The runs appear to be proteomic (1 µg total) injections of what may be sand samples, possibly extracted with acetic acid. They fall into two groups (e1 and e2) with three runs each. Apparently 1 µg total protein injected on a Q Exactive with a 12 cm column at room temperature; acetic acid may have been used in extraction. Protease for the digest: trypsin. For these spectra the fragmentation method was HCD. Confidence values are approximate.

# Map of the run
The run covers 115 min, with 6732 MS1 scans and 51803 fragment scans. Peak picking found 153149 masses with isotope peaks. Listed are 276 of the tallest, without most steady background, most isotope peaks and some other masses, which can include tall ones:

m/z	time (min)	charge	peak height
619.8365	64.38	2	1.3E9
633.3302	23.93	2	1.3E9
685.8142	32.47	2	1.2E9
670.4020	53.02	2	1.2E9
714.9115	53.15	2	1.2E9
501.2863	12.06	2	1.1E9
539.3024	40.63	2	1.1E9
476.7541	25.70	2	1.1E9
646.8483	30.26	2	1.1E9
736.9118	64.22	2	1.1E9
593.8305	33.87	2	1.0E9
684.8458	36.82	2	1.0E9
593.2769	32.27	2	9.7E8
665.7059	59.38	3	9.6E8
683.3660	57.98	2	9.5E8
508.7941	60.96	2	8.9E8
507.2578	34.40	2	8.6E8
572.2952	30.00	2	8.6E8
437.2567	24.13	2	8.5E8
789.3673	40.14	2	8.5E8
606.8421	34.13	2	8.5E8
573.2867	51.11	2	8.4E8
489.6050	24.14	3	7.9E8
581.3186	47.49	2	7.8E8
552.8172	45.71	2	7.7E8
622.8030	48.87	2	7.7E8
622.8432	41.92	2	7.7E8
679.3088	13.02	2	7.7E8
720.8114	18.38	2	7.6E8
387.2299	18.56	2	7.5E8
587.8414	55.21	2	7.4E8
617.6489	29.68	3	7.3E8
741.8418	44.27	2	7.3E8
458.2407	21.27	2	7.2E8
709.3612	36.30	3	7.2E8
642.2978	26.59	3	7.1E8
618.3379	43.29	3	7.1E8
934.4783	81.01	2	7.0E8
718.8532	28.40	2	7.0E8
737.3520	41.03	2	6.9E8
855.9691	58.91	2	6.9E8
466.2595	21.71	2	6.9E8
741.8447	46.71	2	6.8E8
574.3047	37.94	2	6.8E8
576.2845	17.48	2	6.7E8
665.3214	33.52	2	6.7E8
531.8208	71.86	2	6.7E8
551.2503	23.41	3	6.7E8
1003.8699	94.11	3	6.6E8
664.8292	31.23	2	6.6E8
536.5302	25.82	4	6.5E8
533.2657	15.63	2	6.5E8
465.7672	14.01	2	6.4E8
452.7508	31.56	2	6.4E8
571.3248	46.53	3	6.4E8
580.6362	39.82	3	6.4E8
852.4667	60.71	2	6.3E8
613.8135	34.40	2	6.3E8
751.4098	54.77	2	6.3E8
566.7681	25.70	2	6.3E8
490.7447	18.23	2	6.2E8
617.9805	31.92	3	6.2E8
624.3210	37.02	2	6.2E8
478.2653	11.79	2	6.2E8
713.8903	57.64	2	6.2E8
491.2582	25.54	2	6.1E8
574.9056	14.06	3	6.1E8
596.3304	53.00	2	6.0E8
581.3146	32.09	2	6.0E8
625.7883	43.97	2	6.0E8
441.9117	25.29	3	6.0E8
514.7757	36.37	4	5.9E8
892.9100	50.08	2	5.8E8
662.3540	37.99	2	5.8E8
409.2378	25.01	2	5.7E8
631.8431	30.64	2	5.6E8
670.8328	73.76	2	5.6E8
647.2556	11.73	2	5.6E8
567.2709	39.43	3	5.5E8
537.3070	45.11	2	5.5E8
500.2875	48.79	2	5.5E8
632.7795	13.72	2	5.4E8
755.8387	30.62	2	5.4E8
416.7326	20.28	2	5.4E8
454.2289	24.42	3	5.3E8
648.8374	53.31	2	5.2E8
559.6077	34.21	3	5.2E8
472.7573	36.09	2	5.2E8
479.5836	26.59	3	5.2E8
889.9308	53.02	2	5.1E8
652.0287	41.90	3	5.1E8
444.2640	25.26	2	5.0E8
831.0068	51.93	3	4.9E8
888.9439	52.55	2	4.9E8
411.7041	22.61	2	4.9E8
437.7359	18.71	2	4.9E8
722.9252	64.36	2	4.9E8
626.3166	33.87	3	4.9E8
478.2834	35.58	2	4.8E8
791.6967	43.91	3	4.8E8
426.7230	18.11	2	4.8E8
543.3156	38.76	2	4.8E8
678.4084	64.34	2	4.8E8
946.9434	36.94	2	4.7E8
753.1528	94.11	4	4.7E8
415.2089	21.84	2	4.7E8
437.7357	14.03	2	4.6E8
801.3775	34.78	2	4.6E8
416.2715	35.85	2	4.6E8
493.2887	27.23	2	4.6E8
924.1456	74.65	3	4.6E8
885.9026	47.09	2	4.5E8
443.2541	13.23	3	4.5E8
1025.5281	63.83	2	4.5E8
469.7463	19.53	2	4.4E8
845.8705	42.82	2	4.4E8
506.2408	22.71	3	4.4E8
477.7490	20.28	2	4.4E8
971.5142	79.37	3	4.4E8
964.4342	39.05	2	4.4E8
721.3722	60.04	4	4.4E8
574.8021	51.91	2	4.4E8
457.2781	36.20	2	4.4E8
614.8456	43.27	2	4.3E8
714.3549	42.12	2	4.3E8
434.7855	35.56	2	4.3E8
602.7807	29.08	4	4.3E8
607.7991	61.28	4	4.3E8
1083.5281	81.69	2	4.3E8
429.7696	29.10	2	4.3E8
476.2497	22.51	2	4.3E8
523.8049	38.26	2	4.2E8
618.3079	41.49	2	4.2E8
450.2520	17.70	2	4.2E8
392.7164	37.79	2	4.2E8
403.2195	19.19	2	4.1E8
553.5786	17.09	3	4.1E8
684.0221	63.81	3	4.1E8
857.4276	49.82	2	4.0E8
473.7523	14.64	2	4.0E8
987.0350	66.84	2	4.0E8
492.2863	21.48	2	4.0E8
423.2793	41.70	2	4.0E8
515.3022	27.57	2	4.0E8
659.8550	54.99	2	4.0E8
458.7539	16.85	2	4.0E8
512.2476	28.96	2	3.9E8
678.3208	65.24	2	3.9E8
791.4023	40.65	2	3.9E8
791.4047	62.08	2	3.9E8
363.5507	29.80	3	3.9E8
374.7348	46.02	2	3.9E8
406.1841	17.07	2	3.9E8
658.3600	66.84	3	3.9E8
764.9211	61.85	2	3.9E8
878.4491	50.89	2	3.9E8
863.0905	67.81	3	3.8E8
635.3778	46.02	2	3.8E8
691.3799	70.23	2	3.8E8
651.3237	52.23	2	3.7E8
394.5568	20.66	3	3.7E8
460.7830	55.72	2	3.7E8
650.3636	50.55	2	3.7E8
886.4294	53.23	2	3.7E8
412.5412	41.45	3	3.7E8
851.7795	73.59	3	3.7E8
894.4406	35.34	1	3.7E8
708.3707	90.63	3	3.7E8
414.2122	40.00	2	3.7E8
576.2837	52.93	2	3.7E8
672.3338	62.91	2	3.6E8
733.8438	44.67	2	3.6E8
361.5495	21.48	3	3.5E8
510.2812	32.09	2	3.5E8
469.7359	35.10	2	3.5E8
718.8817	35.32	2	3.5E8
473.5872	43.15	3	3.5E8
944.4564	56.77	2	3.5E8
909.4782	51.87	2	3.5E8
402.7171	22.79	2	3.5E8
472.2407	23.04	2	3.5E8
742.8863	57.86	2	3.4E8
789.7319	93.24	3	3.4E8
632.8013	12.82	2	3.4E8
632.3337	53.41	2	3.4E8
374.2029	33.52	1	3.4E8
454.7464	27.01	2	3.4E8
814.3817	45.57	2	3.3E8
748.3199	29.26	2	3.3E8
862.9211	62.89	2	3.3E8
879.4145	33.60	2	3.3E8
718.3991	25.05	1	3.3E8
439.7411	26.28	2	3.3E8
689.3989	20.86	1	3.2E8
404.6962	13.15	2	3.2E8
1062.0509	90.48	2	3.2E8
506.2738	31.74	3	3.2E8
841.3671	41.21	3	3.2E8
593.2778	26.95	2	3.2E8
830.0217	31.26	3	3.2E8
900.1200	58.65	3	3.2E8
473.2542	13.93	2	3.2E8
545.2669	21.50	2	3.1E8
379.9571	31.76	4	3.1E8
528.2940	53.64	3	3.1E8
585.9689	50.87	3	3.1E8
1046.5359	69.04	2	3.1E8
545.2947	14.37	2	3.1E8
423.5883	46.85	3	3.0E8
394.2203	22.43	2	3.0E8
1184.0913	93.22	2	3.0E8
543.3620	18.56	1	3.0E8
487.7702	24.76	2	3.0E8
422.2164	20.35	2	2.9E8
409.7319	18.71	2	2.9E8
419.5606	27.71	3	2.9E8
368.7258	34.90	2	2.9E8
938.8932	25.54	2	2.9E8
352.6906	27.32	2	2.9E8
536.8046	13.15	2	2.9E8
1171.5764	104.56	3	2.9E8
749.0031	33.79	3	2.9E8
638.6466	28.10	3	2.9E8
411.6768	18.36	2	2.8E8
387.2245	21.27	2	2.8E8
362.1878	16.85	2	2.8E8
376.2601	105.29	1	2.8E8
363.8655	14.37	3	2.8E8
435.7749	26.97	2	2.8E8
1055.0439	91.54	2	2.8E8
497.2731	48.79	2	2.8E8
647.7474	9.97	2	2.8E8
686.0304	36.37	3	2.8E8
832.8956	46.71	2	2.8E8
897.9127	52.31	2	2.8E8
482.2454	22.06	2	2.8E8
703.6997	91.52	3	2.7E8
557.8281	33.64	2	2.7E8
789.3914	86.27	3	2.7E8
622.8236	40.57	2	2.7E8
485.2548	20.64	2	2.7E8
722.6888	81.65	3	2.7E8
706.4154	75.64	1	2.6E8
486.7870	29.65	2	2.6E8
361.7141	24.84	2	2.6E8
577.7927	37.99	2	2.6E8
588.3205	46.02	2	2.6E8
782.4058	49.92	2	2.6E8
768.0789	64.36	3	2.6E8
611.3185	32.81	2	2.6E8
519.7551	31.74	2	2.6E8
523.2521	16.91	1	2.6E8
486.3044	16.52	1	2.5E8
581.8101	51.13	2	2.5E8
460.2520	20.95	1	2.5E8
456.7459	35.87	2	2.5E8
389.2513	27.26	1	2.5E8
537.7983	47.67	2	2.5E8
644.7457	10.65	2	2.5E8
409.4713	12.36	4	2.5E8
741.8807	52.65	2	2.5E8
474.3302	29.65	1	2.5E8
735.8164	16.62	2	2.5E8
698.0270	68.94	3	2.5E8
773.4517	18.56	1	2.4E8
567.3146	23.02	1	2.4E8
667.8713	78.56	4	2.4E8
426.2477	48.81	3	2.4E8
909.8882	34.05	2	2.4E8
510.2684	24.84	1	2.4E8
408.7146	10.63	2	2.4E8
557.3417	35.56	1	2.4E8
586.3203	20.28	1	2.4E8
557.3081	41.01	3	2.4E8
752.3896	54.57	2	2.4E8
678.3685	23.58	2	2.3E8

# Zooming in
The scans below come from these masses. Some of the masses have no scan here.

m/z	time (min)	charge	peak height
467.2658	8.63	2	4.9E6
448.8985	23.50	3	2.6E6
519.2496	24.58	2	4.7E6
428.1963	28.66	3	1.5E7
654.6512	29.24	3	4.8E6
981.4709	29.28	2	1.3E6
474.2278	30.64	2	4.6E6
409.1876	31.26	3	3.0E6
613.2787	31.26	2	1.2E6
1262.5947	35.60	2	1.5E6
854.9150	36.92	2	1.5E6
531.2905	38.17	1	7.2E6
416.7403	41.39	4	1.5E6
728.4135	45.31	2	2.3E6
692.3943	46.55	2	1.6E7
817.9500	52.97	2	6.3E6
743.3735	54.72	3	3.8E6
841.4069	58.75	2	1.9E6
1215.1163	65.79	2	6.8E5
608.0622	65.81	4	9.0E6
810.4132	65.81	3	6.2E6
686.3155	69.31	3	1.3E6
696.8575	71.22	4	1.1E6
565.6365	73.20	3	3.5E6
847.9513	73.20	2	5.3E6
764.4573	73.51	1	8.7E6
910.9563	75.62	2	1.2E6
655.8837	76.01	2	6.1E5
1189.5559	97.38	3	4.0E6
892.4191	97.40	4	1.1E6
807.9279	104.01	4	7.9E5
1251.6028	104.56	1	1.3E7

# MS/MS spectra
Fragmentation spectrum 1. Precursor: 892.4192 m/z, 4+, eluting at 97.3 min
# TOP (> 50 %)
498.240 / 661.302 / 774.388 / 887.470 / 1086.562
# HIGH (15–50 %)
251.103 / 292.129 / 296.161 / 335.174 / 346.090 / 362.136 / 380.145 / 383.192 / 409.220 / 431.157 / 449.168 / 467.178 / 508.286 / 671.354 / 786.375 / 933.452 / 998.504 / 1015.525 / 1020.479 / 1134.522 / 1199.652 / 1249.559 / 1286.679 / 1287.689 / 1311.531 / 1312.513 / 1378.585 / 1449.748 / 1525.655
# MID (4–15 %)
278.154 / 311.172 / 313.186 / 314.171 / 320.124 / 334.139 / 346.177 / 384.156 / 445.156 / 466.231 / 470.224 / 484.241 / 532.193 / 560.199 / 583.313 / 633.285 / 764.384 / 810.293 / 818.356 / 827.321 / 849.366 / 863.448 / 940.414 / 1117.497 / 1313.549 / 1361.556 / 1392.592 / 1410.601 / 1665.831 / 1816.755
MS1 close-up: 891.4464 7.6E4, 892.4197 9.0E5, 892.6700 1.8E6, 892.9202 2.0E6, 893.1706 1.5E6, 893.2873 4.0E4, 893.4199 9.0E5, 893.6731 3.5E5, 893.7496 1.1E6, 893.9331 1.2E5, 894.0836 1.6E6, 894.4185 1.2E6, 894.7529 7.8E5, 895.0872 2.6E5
Proposed peptide: EALSTYDSVDDDVLQSYSEYSLAQLIYYGMK
Estimated probability: 99%
Peaks accounted for: 278.15 = y2, 335.17 = y3, 498.24 = y4, 661.30 = y5, 774.39 = y6, 887.47 = y7, 1015.53 = y8, 1086.56 = y9, 1199.65 = y10, 1286.68 = y11, 1449.75 = y12, 1665.83 = y14, 314.17 = b3, 1311.53 = b12, 1410.60 = b13, 998.50 = y8-NH3, 296.16 = b3-H2O, 383.19 = b4-H2O, 484.24 = b5-H2O, 849.37 = b8-H2O, 1392.59 = b13-H2O, 251.10 = int. SY, 313.19 = int. LAQ, 346.09 = int. DDD, 362.14 = int. TYD-H2O, 380.15 = int. TYD, 384.16 = int. YYG, 445.16 = int. VDDD, 467.18 = int. STYD, 1287.69 = y11 iso1

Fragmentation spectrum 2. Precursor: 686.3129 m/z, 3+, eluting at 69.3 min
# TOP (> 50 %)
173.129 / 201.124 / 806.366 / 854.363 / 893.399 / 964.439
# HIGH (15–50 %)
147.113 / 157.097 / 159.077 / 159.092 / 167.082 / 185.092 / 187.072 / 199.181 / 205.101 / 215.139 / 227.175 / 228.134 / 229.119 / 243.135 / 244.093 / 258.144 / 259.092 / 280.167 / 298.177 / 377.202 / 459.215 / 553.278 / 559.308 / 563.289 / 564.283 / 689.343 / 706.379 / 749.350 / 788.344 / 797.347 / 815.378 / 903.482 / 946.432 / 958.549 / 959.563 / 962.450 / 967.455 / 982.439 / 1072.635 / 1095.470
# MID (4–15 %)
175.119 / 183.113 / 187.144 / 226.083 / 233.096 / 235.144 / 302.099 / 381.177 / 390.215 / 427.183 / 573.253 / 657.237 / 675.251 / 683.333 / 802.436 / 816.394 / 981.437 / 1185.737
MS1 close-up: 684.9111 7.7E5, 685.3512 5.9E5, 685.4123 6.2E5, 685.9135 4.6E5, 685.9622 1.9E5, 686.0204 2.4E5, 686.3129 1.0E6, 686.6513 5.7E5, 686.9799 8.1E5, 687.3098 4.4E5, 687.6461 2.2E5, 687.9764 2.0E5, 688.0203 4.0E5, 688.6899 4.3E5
Proposed peptide: TVEEIENFMASGGEWTEK
Estimated probability: 99%
Peaks accounted for: 147.11 = y1, 377.20 = y3, 563.29 = y4, 749.35 = y6, 806.37 = y7, 893.40 = y8, 964.44 = y9, 1095.47 = y10, 201.12 = b2, 459.22 = b4, 815.38 = b7, 962.45 = b8, 258.14 = y2-H2O, 788.34 = y7-H2O, 946.43 = y9-H2O, 183.11 = b2-H2O, 683.33 = b6-H2O, 173.13 = a2, 159.08 = int. AS, 187.07 = int. GE, 215.14 = int. EI-CO, 226.08 = int. EN-H2O, 229.12 = int. VE, 243.14 = int. EI, 244.09 = int. EN, 259.09 = int. EE, 159.09 = Imm-W

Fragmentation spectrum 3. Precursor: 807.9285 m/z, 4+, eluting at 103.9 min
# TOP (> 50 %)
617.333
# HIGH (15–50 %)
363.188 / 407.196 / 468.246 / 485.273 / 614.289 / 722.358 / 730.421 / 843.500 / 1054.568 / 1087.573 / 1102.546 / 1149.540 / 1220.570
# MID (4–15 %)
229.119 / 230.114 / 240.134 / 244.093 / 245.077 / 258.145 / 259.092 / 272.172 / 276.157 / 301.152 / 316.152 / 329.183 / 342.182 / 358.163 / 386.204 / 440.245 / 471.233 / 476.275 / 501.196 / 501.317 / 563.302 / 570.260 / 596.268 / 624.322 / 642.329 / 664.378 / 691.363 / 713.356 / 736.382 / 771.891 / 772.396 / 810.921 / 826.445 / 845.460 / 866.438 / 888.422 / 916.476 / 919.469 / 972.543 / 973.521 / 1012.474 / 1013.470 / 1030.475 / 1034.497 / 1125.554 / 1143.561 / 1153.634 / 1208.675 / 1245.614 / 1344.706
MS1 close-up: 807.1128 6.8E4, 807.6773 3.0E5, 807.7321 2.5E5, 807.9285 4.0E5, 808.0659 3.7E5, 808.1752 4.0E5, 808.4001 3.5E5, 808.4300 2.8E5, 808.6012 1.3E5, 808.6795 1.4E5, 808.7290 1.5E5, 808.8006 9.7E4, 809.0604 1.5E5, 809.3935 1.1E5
Proposed peptide: TLGNVATGNDSLTQAVIDLGSLDEILPLMEK with an M+1 precursor
Estimated probability: 90%
Peaks accounted for: 276.16 = y2, 407.20 = y3, 617.33 = y5, 730.42 = y6, 843.50 = y7, 972.54 = y8, 1087.57 = y9, 1344.71 = y12, 386.20 = b4, 485.27 = b5, 1030.48 = b11, 1143.56 = b12, 258.15 = y2-H2O, 468.25 = b5-NH3, 1012.47 = b11-H2O, 1125.55 = b12-H2O, 230.11 = int. ATG, 301.15 = int. TQA, 316.15 = int. DSL, 329.18 = int. VATG, 358.16 = int. LDE, 1013.47 = b11-H2O iso1

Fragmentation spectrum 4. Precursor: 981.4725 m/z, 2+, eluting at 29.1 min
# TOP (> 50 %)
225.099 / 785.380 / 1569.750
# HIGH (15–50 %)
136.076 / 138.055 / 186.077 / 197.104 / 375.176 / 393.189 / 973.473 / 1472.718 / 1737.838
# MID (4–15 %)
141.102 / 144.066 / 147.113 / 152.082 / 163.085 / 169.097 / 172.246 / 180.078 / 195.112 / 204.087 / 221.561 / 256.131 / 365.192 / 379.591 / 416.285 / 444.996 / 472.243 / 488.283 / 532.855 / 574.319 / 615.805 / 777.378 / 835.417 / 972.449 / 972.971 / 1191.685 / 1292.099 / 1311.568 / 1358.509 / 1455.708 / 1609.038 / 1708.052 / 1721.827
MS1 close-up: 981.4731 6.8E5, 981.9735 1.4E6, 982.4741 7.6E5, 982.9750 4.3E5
Proposed peptide: HSPAPPFTTSNSSYNNIK
Estimated probability: 90%
Peaks accounted for: 147.11 = y1, 488.28 = y4, 1472.72 = y13, 1569.75 = y14, 785.38 = y14^2, 1737.84 = y16, 225.10 = b2, 393.19 = b4, 835.42 = b8, 375.18 = b4-H2O, 197.10 = a2, 365.19 = a4, 972.97 = precursor-NH3^2, 141.10 = int. PA-CO, 169.10 = int. PA, 195.11 = int. PP, 256.13 = int. SPA, 136.08 = Imm-Y, 973.47 = precursor-NH3^2 iso1

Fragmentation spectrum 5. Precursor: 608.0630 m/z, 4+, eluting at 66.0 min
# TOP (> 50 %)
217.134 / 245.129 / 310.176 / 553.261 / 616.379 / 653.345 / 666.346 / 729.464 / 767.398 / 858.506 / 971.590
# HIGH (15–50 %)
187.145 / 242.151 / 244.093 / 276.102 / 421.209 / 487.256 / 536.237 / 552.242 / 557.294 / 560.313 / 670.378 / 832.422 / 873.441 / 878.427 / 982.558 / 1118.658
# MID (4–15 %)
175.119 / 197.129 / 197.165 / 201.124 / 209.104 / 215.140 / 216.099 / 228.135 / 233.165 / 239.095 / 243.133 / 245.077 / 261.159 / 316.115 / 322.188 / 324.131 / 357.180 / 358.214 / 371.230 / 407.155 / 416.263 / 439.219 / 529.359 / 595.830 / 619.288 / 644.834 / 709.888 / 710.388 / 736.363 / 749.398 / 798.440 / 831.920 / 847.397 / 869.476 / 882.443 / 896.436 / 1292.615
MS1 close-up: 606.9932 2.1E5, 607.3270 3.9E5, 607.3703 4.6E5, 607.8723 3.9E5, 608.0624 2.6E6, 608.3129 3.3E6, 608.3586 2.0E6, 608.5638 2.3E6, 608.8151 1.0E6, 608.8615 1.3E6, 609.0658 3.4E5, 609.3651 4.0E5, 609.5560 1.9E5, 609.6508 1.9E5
Proposed peptide: KLEGEIQAIHADLDETLNEYK
Estimated probability: 99%
Peaks accounted for: 310.18 = y2, 439.22 = y3, 553.26 = y4, 666.35 = y5, 767.40 = y6, 896.44 = y7, 371.23 = b3, 557.29 = b5, 670.38 = b6, 798.44 = b7, 869.48 = b8, 982.56 = b9, 560.31 = b10^2, 595.83 = b11^2, 653.35 = b12^2, 709.89 = b13^2, 831.92 = b15^2, 882.44 = b16^2, 421.21 = y3-H2O, 536.24 = y4-NH3, 878.43 = y7-H2O, 1292.62 = y11-H2O, 644.83 = b12-NH3^2, 873.44 = b16-H2O^2, 187.15 = int. TL-CO, 197.13 = int. TL-H2O, 209.10 = int. HA, 215.14 = int. TL, 216.10 = int. NE-CO, 228.14 = int. LN, 242.15 = int. IQ, 243.13 = int. LE, 244.09 = int. NE, 245.08 = int. DE, 316.12 = int. EGE, 322.19 = int. AIH, 324.13 = int. HAD, 357.18 = int. LNE, 407.16 = int. NEY, 710.39 = b13^2 iso1, 832.42 = b15^2 iso1

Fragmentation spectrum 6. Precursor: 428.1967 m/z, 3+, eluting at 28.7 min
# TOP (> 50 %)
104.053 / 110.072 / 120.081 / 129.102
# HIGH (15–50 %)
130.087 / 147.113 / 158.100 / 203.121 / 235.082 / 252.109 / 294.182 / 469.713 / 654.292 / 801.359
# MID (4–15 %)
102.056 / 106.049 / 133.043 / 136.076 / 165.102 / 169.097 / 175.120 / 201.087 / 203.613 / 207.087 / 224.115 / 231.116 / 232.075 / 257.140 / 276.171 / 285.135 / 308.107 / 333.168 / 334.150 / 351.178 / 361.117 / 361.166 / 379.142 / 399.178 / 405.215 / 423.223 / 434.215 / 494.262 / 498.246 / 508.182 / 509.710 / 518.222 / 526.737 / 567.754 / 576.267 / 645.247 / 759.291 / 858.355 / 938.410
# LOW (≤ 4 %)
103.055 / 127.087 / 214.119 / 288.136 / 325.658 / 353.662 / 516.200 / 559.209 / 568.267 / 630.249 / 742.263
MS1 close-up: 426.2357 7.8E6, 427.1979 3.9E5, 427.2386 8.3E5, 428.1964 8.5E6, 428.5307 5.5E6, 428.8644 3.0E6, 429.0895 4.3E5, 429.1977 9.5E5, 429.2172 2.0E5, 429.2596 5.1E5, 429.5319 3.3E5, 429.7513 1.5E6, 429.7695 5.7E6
Proposed peptide: MVNHFC(cam)AEFK
Estimated probability: 99%
Peaks accounted for: 147.11 = y1, 294.18 = y2, 423.22 = y3, 494.26 = y4, 654.29 = y5, 801.36 = y6, 938.41 = y7, 469.71 = y7^2, 526.74 = y8^2, 576.27 = y9^2, 231.12 = b2, 129.10 = y1-H2O, 130.09 = y1-NH3, 276.17 = y2-H2O, 405.22 = y3-H2O, 518.22 = y8-NH3^2, 567.75 = y9-NH3^2, 203.12 = a2, 201.09 = int. AE, 214.12 = int. VN, 224.12 = int. NH-CO, 232.08 = int. C(cam)A, 252.11 = int. NH, 257.14 = int. HF-CO, 285.14 = int. HF, 308.11 = int. FC(cam), 351.18 = int. VNH, 361.12 = int. C(cam)AE, 379.14 = int. FC(cam)A, 399.18 = int. NHF, 498.25 = int. VNHF, 516.20 = int. HFC(cam)A, 559.21 = int. NHFC(cam), 102.06 = Imm-E, 104.05 = Imm-M, 110.07 = Imm-H, 120.08 = Imm-F, 133.04 = Imm-C(cam)

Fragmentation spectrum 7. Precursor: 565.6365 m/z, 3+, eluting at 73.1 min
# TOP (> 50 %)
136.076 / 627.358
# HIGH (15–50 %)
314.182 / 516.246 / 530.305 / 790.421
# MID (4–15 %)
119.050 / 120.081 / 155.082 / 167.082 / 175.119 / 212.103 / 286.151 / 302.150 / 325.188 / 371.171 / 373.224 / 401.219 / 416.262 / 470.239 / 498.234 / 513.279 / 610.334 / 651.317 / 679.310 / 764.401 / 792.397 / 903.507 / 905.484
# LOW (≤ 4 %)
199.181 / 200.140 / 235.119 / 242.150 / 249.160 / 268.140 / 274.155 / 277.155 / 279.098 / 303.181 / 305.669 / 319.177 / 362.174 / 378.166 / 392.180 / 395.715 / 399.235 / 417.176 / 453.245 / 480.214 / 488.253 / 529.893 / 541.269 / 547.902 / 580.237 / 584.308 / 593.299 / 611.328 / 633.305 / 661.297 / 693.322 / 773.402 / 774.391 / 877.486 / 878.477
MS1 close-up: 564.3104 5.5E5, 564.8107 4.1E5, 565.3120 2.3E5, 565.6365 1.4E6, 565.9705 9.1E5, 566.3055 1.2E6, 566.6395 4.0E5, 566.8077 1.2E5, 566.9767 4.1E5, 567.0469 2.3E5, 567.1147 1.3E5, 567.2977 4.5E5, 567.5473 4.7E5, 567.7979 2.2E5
Proposed peptide: PGFVDYLLYPNIQR
Estimated probability: 98%
Peaks accounted for: 175.12 = y1, 303.18 = y2, 416.26 = y3, 530.31 = y4, 627.36 = y5, 314.18 = y5^2, 790.42 = y6, 395.72 = y6^2, 903.51 = y7, 155.08 = b2, 302.15 = b3, 401.22 = b4, 516.25 = b5, 679.31 = b6, 792.40 = b7, 905.48 = b8, 286.15 = y2-NH3, 399.24 = y3-NH3, 513.28 = y4-NH3, 610.33 = y5-NH3, 305.67 = y5-NH3^2, 773.40 = y6-NH3, 498.23 = b5-H2O, 661.30 = b6-H2O, 274.16 = a3, 373.22 = a4, 488.25 = a5, 651.32 = a6, 764.40 = a7, 877.49 = a8, 212.10 = int. PN, 242.15 = int. IQ, 249.16 = int. YL-CO, 277.16 = int. YL, 279.10 = int. DY, 325.19 = int. PNI, 362.17 = int. FVD, 378.17 = int. VDY, 392.18 = int. DYL, 453.25 = int. PNIQ, 120.08 = Imm-F, 136.08 = Imm-Y

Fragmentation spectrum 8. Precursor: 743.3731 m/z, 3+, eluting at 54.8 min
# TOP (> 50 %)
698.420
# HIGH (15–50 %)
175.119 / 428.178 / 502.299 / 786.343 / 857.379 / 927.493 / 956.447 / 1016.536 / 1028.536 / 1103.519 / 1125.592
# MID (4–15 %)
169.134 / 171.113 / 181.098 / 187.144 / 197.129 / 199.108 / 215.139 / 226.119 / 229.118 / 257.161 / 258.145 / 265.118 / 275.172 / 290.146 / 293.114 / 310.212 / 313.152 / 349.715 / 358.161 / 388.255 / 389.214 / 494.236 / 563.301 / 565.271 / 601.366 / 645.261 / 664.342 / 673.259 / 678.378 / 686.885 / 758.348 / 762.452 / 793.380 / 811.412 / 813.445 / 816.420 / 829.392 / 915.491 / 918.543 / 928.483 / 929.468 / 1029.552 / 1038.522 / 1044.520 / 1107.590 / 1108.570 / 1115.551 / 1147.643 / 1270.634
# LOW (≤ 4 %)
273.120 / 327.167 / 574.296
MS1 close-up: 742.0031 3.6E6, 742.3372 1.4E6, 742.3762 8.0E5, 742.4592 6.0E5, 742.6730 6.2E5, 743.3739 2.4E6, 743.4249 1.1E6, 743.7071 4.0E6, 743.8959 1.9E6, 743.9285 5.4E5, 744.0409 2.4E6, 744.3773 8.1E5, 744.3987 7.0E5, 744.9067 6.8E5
Proposed peptide: YEAGDHLAVFPTNDPVLVDR
Estimated probability: 99%
Peaks accounted for: 175.12 = y1, 290.15 = y2, 389.21 = y3, 502.30 = y4, 601.37 = y5, 698.42 = y6, 349.72 = y6^2, 813.45 = y7, 927.49 = y8, 1028.54 = y9, 1125.59 = y10, 563.30 = y10^2, 293.11 = b2, 673.26 = b6, 786.34 = b7, 857.38 = b8, 956.45 = b9, 1103.52 = b10, 273.12 = y2-NH3, 1107.59 = y10-H2O, 1108.57 = y10-NH3, 265.12 = a2, 645.26 = a6, 758.35 = a7, 169.13 = int. PV-CO, 171.11 = int. AV, 181.10 = int. PT-H2O, 197.13 = int. PV, 199.11 = int. PT, 310.21 = int. PVL, 313.15 = int. PTN, 428.18 = int. PTND
Another precursor seems to contribute: LPQTQGVLNFIQK [z=2] - 275.17 = y2, 388.26 = y3, 762.45 = y6, 918.54 = y8, 1147.64 = y10

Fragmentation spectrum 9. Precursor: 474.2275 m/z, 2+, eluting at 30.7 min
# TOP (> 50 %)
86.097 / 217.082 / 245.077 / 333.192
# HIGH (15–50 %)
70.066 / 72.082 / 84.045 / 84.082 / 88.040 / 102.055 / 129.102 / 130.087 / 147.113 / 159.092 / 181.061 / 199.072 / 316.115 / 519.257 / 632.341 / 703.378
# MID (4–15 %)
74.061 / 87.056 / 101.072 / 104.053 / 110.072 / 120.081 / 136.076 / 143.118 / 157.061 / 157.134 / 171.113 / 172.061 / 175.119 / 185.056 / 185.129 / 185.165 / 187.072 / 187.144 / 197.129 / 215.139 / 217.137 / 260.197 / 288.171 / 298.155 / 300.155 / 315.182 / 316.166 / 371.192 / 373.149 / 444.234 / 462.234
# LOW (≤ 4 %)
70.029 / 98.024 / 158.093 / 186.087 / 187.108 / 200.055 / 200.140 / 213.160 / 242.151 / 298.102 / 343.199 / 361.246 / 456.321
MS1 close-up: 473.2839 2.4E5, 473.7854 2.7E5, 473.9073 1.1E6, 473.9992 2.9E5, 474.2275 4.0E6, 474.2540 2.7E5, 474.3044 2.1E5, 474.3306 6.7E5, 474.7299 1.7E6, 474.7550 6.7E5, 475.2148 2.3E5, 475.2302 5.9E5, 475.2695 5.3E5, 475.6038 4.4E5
Proposed peptide: DEAIGEWK
Estimated probability: 99%
Peaks accounted for: 147.11 = y1, 333.19 = y2, 462.23 = y3, 519.26 = y4, 632.34 = y5, 703.38 = y6, 245.08 = b2, 316.12 = b3, 129.10 = y1-H2O, 130.09 = y1-NH3, 315.18 = y2-H2O, 316.17 = y2-NH3, 298.10 = b3-H2O, 88.04 = a1, 217.08 = a2, 143.12 = int. IG-CO, 157.13 = int. AI-CO, 171.11 = int. IG, 185.13 = int. AI, 187.07 = int. GE, 242.15 = int. AIG, 300.16 = int. IGE, 371.19 = int. EAIG, 373.15 = int. GEW, 84.05 = Imm-E-H2O, 84.08 = Imm-K-NH3, 86.10 = Imm-L/I, 102.06 = Imm-E, 159.09 = Imm-W

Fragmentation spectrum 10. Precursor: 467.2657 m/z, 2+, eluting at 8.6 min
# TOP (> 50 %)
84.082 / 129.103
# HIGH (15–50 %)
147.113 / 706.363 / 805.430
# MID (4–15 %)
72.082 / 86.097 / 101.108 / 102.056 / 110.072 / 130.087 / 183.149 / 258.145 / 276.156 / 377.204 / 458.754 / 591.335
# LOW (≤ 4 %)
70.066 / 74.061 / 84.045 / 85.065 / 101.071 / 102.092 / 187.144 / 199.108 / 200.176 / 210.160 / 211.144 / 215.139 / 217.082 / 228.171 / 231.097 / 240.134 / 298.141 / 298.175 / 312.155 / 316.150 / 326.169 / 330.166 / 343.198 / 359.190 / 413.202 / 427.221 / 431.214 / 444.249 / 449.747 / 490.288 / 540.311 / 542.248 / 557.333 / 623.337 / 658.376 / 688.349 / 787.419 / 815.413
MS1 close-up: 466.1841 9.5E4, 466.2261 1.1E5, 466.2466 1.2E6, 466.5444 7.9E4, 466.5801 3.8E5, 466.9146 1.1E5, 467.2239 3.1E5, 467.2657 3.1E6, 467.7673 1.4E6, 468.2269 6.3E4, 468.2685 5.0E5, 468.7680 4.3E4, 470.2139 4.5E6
Proposed peptide: KVDTLTEK
Estimated probability: 99%
Peaks accounted for: 147.11 = y1, 276.16 = y2, 377.20 = y3, 490.29 = y4, 591.34 = y5, 706.36 = y6, 805.43 = y7, 228.17 = b2, 343.20 = b3, 444.25 = b4, 557.33 = b5, 658.38 = b6, 787.42 = b7, 129.10 = y1-H2O, 130.09 = y1-NH3, 258.15 = y2-H2O, 359.19 = y3-H2O, 688.35 = y6-H2O, 210.16 = b2-H2O, 211.14 = b2-NH3, 326.17 = b3-NH3, 427.22 = b4-NH3, 101.11 = a1, 200.18 = a2, 458.75 = precursor-NH3^2, 298.14 = int. VDT-H2O, 312.16 = int. DTL-H2O, 316.15 = int. VDT, 330.17 = int. DTL, 431.21 = int. DTLT, 72.08 = Imm-V, 74.06 = Imm-T, 84.05 = Imm-E-H2O, 84.08 = Imm-K-NH3, 86.10 = Imm-L/I, 102.06 = Imm-E

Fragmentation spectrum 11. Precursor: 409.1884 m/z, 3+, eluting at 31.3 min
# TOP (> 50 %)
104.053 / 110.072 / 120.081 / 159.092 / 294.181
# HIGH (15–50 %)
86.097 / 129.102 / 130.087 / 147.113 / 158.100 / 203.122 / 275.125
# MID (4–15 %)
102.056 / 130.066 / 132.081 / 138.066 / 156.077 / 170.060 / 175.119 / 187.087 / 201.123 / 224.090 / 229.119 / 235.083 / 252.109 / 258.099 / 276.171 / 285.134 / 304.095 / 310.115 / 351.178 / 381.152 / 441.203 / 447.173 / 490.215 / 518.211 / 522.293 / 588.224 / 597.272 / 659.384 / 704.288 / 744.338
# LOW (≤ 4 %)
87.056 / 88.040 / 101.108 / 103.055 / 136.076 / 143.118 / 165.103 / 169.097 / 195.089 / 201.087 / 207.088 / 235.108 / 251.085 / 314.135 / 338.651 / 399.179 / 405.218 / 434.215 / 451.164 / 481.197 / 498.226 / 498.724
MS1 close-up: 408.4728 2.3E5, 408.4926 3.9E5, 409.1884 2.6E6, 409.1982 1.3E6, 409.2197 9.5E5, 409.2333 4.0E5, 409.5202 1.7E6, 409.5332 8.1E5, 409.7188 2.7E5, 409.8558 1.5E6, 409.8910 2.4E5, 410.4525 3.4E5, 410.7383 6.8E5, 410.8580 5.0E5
Compared with scan 6, this peptide measures about 57.02 Da lighter. The peaks in common include that scan's y1 and y2. Moved by the same mass, divided by the ion's charge: that scan's y5 to 597.27, y6 to 744.34, y7^2 to 441.20, y8^2 to 498.23.
Proposed peptide: MVNHFCAEFK
Estimated probability: 99%
Peaks accounted for: 147.11 = y1, 294.18 = y2, 597.27 = y5, 744.34 = y6, 441.20 = y7^2, 498.23 = y8^2, 129.10 = y1-H2O, 130.09 = y1-NH3, 276.17 = y2-H2O, 405.22 = y3-H2O, 203.12 = a2, 201.09 = int. AE, 251.09 = int. FC, 252.11 = int. NH, 285.13 = int. HF, 304.10 = int. CAE, 351.18 = int. VNH, 399.18 = int. NHF, 451.16 = int. FCAE, 87.06 = Imm-N, 101.11 = Imm-K, 102.06 = Imm-E, 104.05 = Imm-M, 110.07 = Imm-H, 120.08 = Imm-F, 498.72 = y8^2 iso1

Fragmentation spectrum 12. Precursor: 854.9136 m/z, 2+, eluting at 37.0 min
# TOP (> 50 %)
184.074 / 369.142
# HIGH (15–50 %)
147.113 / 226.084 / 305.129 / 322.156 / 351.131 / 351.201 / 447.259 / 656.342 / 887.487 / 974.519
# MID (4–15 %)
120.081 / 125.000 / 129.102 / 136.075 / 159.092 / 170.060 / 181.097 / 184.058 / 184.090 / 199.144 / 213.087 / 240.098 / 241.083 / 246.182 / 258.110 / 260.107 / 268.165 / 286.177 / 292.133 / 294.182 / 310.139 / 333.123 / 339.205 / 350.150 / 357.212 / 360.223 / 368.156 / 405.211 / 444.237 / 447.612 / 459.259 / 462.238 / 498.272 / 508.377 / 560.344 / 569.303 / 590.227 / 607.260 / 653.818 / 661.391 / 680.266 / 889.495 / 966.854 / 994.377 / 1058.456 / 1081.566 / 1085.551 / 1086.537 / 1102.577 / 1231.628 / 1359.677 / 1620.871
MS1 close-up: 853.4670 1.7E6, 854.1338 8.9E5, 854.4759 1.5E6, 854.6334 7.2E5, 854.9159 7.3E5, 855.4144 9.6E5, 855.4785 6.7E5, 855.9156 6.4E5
Proposed peptide: WYQEQSPETLSNVK
Estimated probability: 99%
Peaks accounted for: 147.11 = y1, 246.18 = y2, 360.22 = y3, 447.26 = y4, 560.34 = y5, 661.39 = y6, 887.49 = y8, 444.24 = y8^2, 974.52 = y9, 1102.58 = y10, 1231.63 = y11, 1359.68 = y12, 350.15 = b2, 607.26 = b4, 129.10 = y1-H2O, 1085.55 = y10-NH3, 590.23 = b4-NH3, 322.16 = a2, 136.08 = Imm-Y, 159.09 = Imm-W

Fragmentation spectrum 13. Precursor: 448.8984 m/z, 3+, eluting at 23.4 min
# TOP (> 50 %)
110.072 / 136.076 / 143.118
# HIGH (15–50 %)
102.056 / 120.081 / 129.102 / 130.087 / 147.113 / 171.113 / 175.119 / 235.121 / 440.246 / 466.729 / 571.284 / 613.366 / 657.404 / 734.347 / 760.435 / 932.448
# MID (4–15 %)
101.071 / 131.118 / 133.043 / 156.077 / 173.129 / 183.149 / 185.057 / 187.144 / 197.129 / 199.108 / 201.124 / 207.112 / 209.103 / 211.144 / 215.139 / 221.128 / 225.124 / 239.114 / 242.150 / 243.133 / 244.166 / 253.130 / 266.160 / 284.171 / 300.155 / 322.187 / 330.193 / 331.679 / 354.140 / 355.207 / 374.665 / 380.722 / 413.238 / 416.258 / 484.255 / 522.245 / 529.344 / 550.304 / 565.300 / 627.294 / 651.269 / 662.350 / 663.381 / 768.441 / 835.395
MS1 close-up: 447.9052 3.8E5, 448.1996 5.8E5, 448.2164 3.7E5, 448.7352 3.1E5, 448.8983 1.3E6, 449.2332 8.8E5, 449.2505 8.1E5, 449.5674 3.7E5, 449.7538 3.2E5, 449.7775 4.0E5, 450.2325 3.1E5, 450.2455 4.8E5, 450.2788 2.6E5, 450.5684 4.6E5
Proposed peptide: LGIEPTYSEAHK
Estimated probability: 99%
Peaks accounted for: 147.11 = y1, 284.17 = y2, 355.21 = y3, 484.26 = y4, 571.28 = y5, 734.35 = y6, 835.40 = y7, 932.45 = y8, 466.73 = y8^2, 171.11 = b2, 413.24 = b4, 129.10 = y1-H2O, 130.09 = y1-NH3, 266.16 = y2-H2O, 522.25 = y9-H2O^2, 143.12 = a2, 199.11 = int. PT, 209.10 = int. AH, 215.14 = int. IE-CO, 225.12 = int. IE-H2O, 243.13 = int. IE, 300.16 = int. GIE, 102.06 = Imm-E, 110.07 = Imm-H, 136.08 = Imm-Y

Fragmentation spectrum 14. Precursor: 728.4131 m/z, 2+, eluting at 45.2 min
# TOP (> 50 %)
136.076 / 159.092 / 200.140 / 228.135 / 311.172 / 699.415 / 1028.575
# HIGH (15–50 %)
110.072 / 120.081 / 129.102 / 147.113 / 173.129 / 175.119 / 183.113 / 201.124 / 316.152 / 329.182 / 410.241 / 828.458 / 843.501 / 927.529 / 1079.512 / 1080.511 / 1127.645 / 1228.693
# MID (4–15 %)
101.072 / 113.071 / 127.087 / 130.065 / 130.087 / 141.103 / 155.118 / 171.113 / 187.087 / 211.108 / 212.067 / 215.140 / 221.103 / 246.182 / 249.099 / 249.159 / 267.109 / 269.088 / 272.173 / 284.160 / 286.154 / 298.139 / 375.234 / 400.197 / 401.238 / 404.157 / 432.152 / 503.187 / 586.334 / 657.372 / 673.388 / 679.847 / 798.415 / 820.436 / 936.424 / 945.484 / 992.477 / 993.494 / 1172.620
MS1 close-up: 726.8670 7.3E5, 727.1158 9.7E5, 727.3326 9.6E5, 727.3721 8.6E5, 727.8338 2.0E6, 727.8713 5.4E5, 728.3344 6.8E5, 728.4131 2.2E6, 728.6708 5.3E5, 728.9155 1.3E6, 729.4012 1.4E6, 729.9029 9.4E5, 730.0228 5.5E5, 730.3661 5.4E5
Proposed peptide: NLTVTVEPNITVR
Estimated probability: 99%
Peaks accounted for: 175.12 = y1, 375.23 = y3, 699.42 = y6, 828.46 = y7, 927.53 = y8, 1028.58 = y9, 1127.65 = y10, 1228.69 = y11, 228.14 = b2, 329.18 = b3, 211.11 = b2-NH3, 311.17 = b3-H2O, 410.24 = b4-H2O, 200.14 = a2, 173.13 = int. TV-CO, 183.11 = int. TV-H2O, 201.12 = int. TV, 215.14 = int. LT, 401.24 = int. TVTV

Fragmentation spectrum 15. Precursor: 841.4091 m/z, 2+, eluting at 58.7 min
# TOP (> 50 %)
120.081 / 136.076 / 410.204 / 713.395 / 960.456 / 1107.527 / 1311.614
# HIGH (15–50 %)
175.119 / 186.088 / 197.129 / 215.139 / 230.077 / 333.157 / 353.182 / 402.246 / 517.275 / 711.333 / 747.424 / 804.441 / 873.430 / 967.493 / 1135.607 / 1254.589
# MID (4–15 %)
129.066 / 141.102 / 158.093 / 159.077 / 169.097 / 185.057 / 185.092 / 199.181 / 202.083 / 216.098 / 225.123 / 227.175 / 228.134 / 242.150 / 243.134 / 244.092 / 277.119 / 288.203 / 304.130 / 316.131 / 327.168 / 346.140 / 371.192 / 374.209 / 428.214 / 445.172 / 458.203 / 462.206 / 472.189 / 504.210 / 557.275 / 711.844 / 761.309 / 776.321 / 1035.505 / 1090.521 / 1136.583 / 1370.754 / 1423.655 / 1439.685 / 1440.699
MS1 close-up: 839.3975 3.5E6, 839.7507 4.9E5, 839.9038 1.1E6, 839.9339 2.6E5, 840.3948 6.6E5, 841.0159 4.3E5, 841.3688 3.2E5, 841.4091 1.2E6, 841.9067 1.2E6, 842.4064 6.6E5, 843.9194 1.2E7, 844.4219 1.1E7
Proposed peptide: EIQGFFSC(cam)PVDNLR
Estimated probability: 99%
Peaks accounted for: 175.12 = y1, 288.20 = y2, 402.25 = y3, 517.28 = y4, 713.40 = y6, 873.43 = y7, 960.46 = y8, 1107.53 = y9, 1254.59 = y10, 1311.61 = y11, 1439.69 = y12, 243.13 = b2, 371.19 = b3, 428.21 = b4, 158.09 = y1-NH3, 711.33 = y12-H2O^2, 225.12 = b2-H2O, 353.18 = b3-H2O, 410.20 = b4-H2O, 557.28 = b5-H2O, 215.14 = a2, 186.09 = int. QG, 197.13 = int. PV, 202.08 = int. DN-CO, 228.13 = int. NL, 230.08 = int. DN, 242.15 = int. IQ, 333.16 = int. QGF, 472.19 = int. C(cam)PVD, 120.08 = Imm-F, 1440.70 = y12 iso1

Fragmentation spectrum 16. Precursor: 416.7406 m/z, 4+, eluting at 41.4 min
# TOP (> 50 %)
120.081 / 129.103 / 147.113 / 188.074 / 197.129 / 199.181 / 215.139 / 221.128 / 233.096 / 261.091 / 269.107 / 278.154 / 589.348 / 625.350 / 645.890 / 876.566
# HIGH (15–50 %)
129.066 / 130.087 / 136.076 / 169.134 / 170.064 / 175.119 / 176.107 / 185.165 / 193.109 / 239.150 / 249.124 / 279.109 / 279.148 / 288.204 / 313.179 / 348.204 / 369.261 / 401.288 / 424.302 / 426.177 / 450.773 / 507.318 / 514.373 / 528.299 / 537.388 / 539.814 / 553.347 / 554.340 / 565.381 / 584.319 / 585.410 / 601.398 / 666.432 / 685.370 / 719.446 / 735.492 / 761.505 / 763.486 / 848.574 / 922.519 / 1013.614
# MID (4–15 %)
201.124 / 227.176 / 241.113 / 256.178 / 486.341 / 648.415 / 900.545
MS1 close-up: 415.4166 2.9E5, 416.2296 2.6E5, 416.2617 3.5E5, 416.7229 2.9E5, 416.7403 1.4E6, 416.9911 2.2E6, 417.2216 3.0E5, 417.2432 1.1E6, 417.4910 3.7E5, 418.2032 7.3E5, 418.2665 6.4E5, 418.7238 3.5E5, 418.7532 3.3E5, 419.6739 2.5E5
Proposed peptide: MEIIVRPVTPIHMK
Estimated probability: 99%
Peaks accounted for: 147.11 = y1, 278.15 = y2, 528.30 = y4, 625.35 = y5, 313.18 = y5^2, 922.52 = y8, 539.81 = y9^2, 589.35 = y10^2, 645.89 = y11^2, 261.09 = b2, 129.10 = y1-H2O, 130.09 = y1-NH3, 233.10 = a2, 348.20 = int. PIH, 369.26 = int. IVR

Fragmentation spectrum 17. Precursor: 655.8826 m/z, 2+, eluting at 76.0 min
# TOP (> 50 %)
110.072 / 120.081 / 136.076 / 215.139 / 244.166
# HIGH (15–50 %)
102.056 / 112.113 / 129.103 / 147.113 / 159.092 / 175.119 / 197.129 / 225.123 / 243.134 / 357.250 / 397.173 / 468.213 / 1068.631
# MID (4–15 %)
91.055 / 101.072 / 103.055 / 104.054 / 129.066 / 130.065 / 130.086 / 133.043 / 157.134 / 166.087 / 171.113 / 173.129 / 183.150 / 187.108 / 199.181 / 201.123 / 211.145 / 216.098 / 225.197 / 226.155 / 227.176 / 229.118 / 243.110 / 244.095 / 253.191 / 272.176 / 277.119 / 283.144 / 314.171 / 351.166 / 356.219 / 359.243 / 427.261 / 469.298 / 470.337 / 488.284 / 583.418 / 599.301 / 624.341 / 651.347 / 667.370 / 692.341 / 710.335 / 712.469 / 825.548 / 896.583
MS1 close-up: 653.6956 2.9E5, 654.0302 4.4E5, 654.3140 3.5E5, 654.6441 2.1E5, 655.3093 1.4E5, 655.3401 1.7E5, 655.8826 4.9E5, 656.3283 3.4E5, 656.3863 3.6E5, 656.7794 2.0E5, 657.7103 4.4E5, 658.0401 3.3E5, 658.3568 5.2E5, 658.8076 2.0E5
Proposed peptide: EIGDALEILLPK
Estimated probability: 99%
Peaks accounted for: 147.11 = y1, 244.17 = y2, 357.25 = y3, 470.34 = y4, 583.42 = y5, 712.47 = y6, 825.55 = y7, 896.58 = y8, 1068.63 = y10, 243.13 = b2, 599.30 = b6, 129.10 = y1-H2O, 130.09 = y1-NH3, 226.16 = y2-H2O, 225.12 = b2-H2O, 397.17 = b4-H2O, 468.21 = b5-H2O, 710.34 = b7-H2O, 102.06 = a1, 215.14 = a2, 244.10 = int. GDA, 314.17 = int. ALE, 356.22 = int. LEI

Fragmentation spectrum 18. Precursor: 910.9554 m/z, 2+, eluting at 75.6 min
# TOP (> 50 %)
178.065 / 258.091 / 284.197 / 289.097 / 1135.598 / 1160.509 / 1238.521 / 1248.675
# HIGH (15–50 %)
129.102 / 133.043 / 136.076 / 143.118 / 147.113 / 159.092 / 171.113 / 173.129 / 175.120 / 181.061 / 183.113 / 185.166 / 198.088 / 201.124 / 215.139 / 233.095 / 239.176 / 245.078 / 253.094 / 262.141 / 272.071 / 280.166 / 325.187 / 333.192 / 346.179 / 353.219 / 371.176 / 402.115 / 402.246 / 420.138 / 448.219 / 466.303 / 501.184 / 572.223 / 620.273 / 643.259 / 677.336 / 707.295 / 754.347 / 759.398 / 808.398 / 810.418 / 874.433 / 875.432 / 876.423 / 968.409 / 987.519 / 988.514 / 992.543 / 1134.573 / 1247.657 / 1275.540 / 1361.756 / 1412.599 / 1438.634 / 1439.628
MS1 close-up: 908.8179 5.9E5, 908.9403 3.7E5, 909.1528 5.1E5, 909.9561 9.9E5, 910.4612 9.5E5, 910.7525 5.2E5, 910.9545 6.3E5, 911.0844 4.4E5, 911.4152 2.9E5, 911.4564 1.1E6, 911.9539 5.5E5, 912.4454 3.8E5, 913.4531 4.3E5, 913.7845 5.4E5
Proposed peptide: GLLVTVGEDEMMNVWK
Estimated probability: 99%
Peaks accounted for: 147.11 = y1, 333.19 = y2, 1238.52 = y10, 1438.63 = y12, 171.11 = b2, 284.20 = b3, 129.10 = y1-H2O, 466.30 = b5-H2O, 143.12 = a2, 159.09 = Imm-W, 1439.63 = y12 iso1

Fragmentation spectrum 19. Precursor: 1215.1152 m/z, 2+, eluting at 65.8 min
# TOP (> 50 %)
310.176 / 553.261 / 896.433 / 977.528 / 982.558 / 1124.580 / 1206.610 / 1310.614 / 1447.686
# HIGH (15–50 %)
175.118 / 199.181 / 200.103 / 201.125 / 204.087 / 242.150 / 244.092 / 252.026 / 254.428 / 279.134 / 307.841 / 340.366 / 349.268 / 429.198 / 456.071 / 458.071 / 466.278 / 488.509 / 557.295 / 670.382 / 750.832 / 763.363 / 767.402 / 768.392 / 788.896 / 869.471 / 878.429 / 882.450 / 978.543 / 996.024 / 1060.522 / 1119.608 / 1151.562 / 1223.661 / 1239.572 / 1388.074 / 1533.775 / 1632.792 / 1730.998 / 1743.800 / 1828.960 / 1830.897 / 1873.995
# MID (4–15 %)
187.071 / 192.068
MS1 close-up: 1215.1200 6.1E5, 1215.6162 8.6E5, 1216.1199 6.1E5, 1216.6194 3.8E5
The same neutral mass as scan 5, at another charge and at about the same time. Recurring here: scan 5's b6, b8, b9, b16^2, y2, y4, y6 and y7.
Proposed peptide: KLEGEIQAIHADLDETLNEYK
Estimated probability: 99%
Peaks accounted for: 310.18 = y2, 553.26 = y4, 767.40 = y6, 896.43 = y7, 1239.57 = y10, 1310.61 = y11, 1447.69 = y12, 557.30 = b5, 670.38 = b6, 869.47 = b8, 982.56 = b9, 1119.61 = b10, 1533.78 = b14, 882.45 = b16^2, 996.02 = b18^2, 1060.52 = b19^2, 878.43 = y7-H2O, 1206.61 = precursor-NH3^2, 187.07 = int. EG, 200.10 = int. QA, 242.15 = int. IQ, 244.09 = int. NE, 429.20 = int. LEGE

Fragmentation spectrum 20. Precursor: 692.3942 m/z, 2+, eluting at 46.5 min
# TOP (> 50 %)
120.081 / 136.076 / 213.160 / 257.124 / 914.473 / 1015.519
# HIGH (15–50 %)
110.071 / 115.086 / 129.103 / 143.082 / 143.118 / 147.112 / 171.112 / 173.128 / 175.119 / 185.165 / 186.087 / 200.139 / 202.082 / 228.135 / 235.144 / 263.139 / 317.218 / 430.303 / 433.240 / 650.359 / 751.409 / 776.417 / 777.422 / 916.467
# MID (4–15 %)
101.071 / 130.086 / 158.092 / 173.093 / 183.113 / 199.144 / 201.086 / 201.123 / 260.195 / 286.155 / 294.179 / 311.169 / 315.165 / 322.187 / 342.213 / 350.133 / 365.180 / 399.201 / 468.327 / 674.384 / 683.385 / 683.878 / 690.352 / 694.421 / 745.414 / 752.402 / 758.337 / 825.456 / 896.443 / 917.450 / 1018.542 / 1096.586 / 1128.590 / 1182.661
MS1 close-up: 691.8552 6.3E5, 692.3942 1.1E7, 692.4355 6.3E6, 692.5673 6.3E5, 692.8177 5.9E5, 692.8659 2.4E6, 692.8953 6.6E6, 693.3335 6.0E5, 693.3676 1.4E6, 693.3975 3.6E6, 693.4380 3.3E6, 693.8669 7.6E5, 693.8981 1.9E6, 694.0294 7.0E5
Proposed peptide: LVVRPEMPSSLR
Estimated probability: 99%
Peaks accounted for: 175.12 = y1, 690.35 = y6, 916.47 = y8, 213.16 = b2, 468.33 = b4, 694.42 = b6, 825.46 = b7, 1096.59 = b10, 158.09 = y1-NH3, 185.17 = a2, 683.39 = precursor-H2O^2, 683.88 = precursor-NH3^2

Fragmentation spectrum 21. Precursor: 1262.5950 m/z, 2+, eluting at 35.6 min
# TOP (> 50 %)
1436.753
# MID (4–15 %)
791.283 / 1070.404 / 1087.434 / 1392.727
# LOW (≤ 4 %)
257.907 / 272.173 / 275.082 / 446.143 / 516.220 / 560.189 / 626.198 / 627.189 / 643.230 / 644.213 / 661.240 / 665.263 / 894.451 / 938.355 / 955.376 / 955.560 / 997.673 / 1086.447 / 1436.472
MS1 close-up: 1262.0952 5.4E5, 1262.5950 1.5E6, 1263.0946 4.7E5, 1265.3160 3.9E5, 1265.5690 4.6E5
Proposed peptide: none found

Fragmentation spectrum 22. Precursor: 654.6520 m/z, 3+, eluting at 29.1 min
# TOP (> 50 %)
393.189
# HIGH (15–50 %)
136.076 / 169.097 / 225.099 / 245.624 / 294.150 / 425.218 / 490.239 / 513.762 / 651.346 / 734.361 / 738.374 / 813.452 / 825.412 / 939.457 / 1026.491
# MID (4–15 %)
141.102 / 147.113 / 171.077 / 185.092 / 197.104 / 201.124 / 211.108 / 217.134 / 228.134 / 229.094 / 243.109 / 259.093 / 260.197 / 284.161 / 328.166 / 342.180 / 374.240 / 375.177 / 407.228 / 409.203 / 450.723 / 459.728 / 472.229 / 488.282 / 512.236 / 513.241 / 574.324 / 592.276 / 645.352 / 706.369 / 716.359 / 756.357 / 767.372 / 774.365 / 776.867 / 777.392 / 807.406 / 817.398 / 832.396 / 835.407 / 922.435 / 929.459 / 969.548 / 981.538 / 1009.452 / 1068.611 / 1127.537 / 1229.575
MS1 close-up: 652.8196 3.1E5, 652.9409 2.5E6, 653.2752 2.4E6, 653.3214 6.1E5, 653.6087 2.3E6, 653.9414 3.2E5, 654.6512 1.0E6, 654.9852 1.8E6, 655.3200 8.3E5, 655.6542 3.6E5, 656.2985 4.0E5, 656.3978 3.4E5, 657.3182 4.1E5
Same neutral mass as scan 4, in a different charge state and at about the same time. The peaks in common include scan 4's b2, b4, b8, y1 and y4.
Proposed peptide: HSPAPPFTTSNSSYNNIK
Estimated probability: 99%
Peaks accounted for: 147.11 = y1, 260.20 = y2, 374.24 = y3, 488.28 = y4, 651.35 = y5, 738.37 = y6, 825.41 = y7, 939.46 = y8, 1026.49 = y9, 1127.54 = y10, 225.10 = b2, 393.19 = b4, 490.24 = b5, 245.62 = b5^2, 294.15 = b6^2, 734.36 = b7, 835.41 = b8, 807.41 = y7-H2O, 922.44 = y8-NH3, 1009.45 = y9-NH3, 776.87 = y14-NH3^2, 375.18 = b4-H2O, 472.23 = b5-H2O, 716.36 = b7-H2O, 817.40 = b8-H2O, 409.20 = b8-H2O^2, 459.73 = b9-H2O^2, 197.10 = a2, 706.37 = a7, 141.10 = int. PA-CO, 169.10 = int. PA, 185.09 = int. SP, 228.13 = int. NI, 229.09 = int. NN, 342.18 = int. PPF, 136.08 = Imm-Y

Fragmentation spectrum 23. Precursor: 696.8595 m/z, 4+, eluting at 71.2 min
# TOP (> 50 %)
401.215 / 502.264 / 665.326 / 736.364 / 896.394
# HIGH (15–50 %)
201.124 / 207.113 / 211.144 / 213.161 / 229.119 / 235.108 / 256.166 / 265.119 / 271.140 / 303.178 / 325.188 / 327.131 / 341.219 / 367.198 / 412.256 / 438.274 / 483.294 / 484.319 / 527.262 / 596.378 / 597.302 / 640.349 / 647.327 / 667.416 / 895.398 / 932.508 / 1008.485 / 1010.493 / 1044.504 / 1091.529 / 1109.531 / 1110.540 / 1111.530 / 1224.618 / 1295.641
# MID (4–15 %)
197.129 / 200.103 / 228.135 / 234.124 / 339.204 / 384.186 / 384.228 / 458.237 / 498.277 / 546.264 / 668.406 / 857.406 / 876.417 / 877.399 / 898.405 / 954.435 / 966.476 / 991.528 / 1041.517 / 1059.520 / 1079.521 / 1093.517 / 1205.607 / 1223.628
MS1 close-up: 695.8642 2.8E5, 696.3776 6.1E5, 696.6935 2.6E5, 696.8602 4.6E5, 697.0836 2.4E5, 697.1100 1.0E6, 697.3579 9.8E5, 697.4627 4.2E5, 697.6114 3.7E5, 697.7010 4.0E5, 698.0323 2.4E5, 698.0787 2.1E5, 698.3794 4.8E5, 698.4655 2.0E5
Proposed peptide: LVQAALAPIMDETHALTIC(cam)AYTPER
Estimated probability: 99%
Peaks accounted for: 401.22 = y3, 502.26 = y4, 665.33 = y5, 736.36 = y6, 896.39 = y7, 954.44 = y16^2, 213.16 = b2, 341.22 = b3, 412.26 = b4, 483.29 = b5, 596.38 = b6, 667.42 = b7, 384.19 = y3-NH3, 1205.61 = y10-H2O, 200.10 = int. QA, 207.11 = int. AY-CO, 211.14 = int. PI, 228.14 = int. VQ, 235.11 = int. AY, 256.17 = int. AAL, 265.12 = int. YT, 271.14 = int. QAA, 384.23 = int. QAAL

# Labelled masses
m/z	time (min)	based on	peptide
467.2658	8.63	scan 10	KVDTLTEK
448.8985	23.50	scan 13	LGIEPTYSEAHK
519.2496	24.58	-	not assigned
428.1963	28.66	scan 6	MVNHFC(cam)AEFK
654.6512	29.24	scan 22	HSPAPPFTTSNSSYNNIK
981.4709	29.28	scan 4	HSPAPPFTTSNSSYNNIK
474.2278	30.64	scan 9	DEAIGEWK
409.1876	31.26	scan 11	MVNHFCAEFK
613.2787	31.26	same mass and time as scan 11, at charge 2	MVNHFCAEFK
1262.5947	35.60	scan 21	not assigned
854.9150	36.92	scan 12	WYQEQSPETLSNVK
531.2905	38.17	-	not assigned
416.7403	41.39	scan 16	MEIIVRPVTPIHMK
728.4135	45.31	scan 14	NLTVTVEPNITVR
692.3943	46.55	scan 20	LVVRPEMPSSLR
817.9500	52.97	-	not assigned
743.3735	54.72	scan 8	YEAGDHLAVFPTNDPVLVDR
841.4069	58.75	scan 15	EIQGFFSC(cam)PVDNLR
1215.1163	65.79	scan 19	KLEGEIQAIHADLDETLNEYK
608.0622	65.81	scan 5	KLEGEIQAIHADLDETLNEYK
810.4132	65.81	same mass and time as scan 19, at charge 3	KLEGEIQAIHADLDETLNEYK
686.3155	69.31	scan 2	TVEEIENFMASGGEWTEK
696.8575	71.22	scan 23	LVQAALAPIMDETHALTIC(cam)AYTPER
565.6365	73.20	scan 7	PGFVDYLLYPNIQR
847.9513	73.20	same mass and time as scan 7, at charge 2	PGFVDYLLYPNIQR
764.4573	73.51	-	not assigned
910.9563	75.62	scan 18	GLLVTVGEDEMMNVWK
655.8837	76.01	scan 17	EIGDALEILLPK
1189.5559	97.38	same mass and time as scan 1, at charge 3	EALSTYDSVDDDVLQSYSEYSLAQLIYYGMK
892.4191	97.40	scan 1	EALSTYDSVDDDVLQSYSEYSLAQLIYYGMK
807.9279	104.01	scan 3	TLGNVATGNDSLTQAVIDLGSLDEILPLMEK with an M+1 precursor
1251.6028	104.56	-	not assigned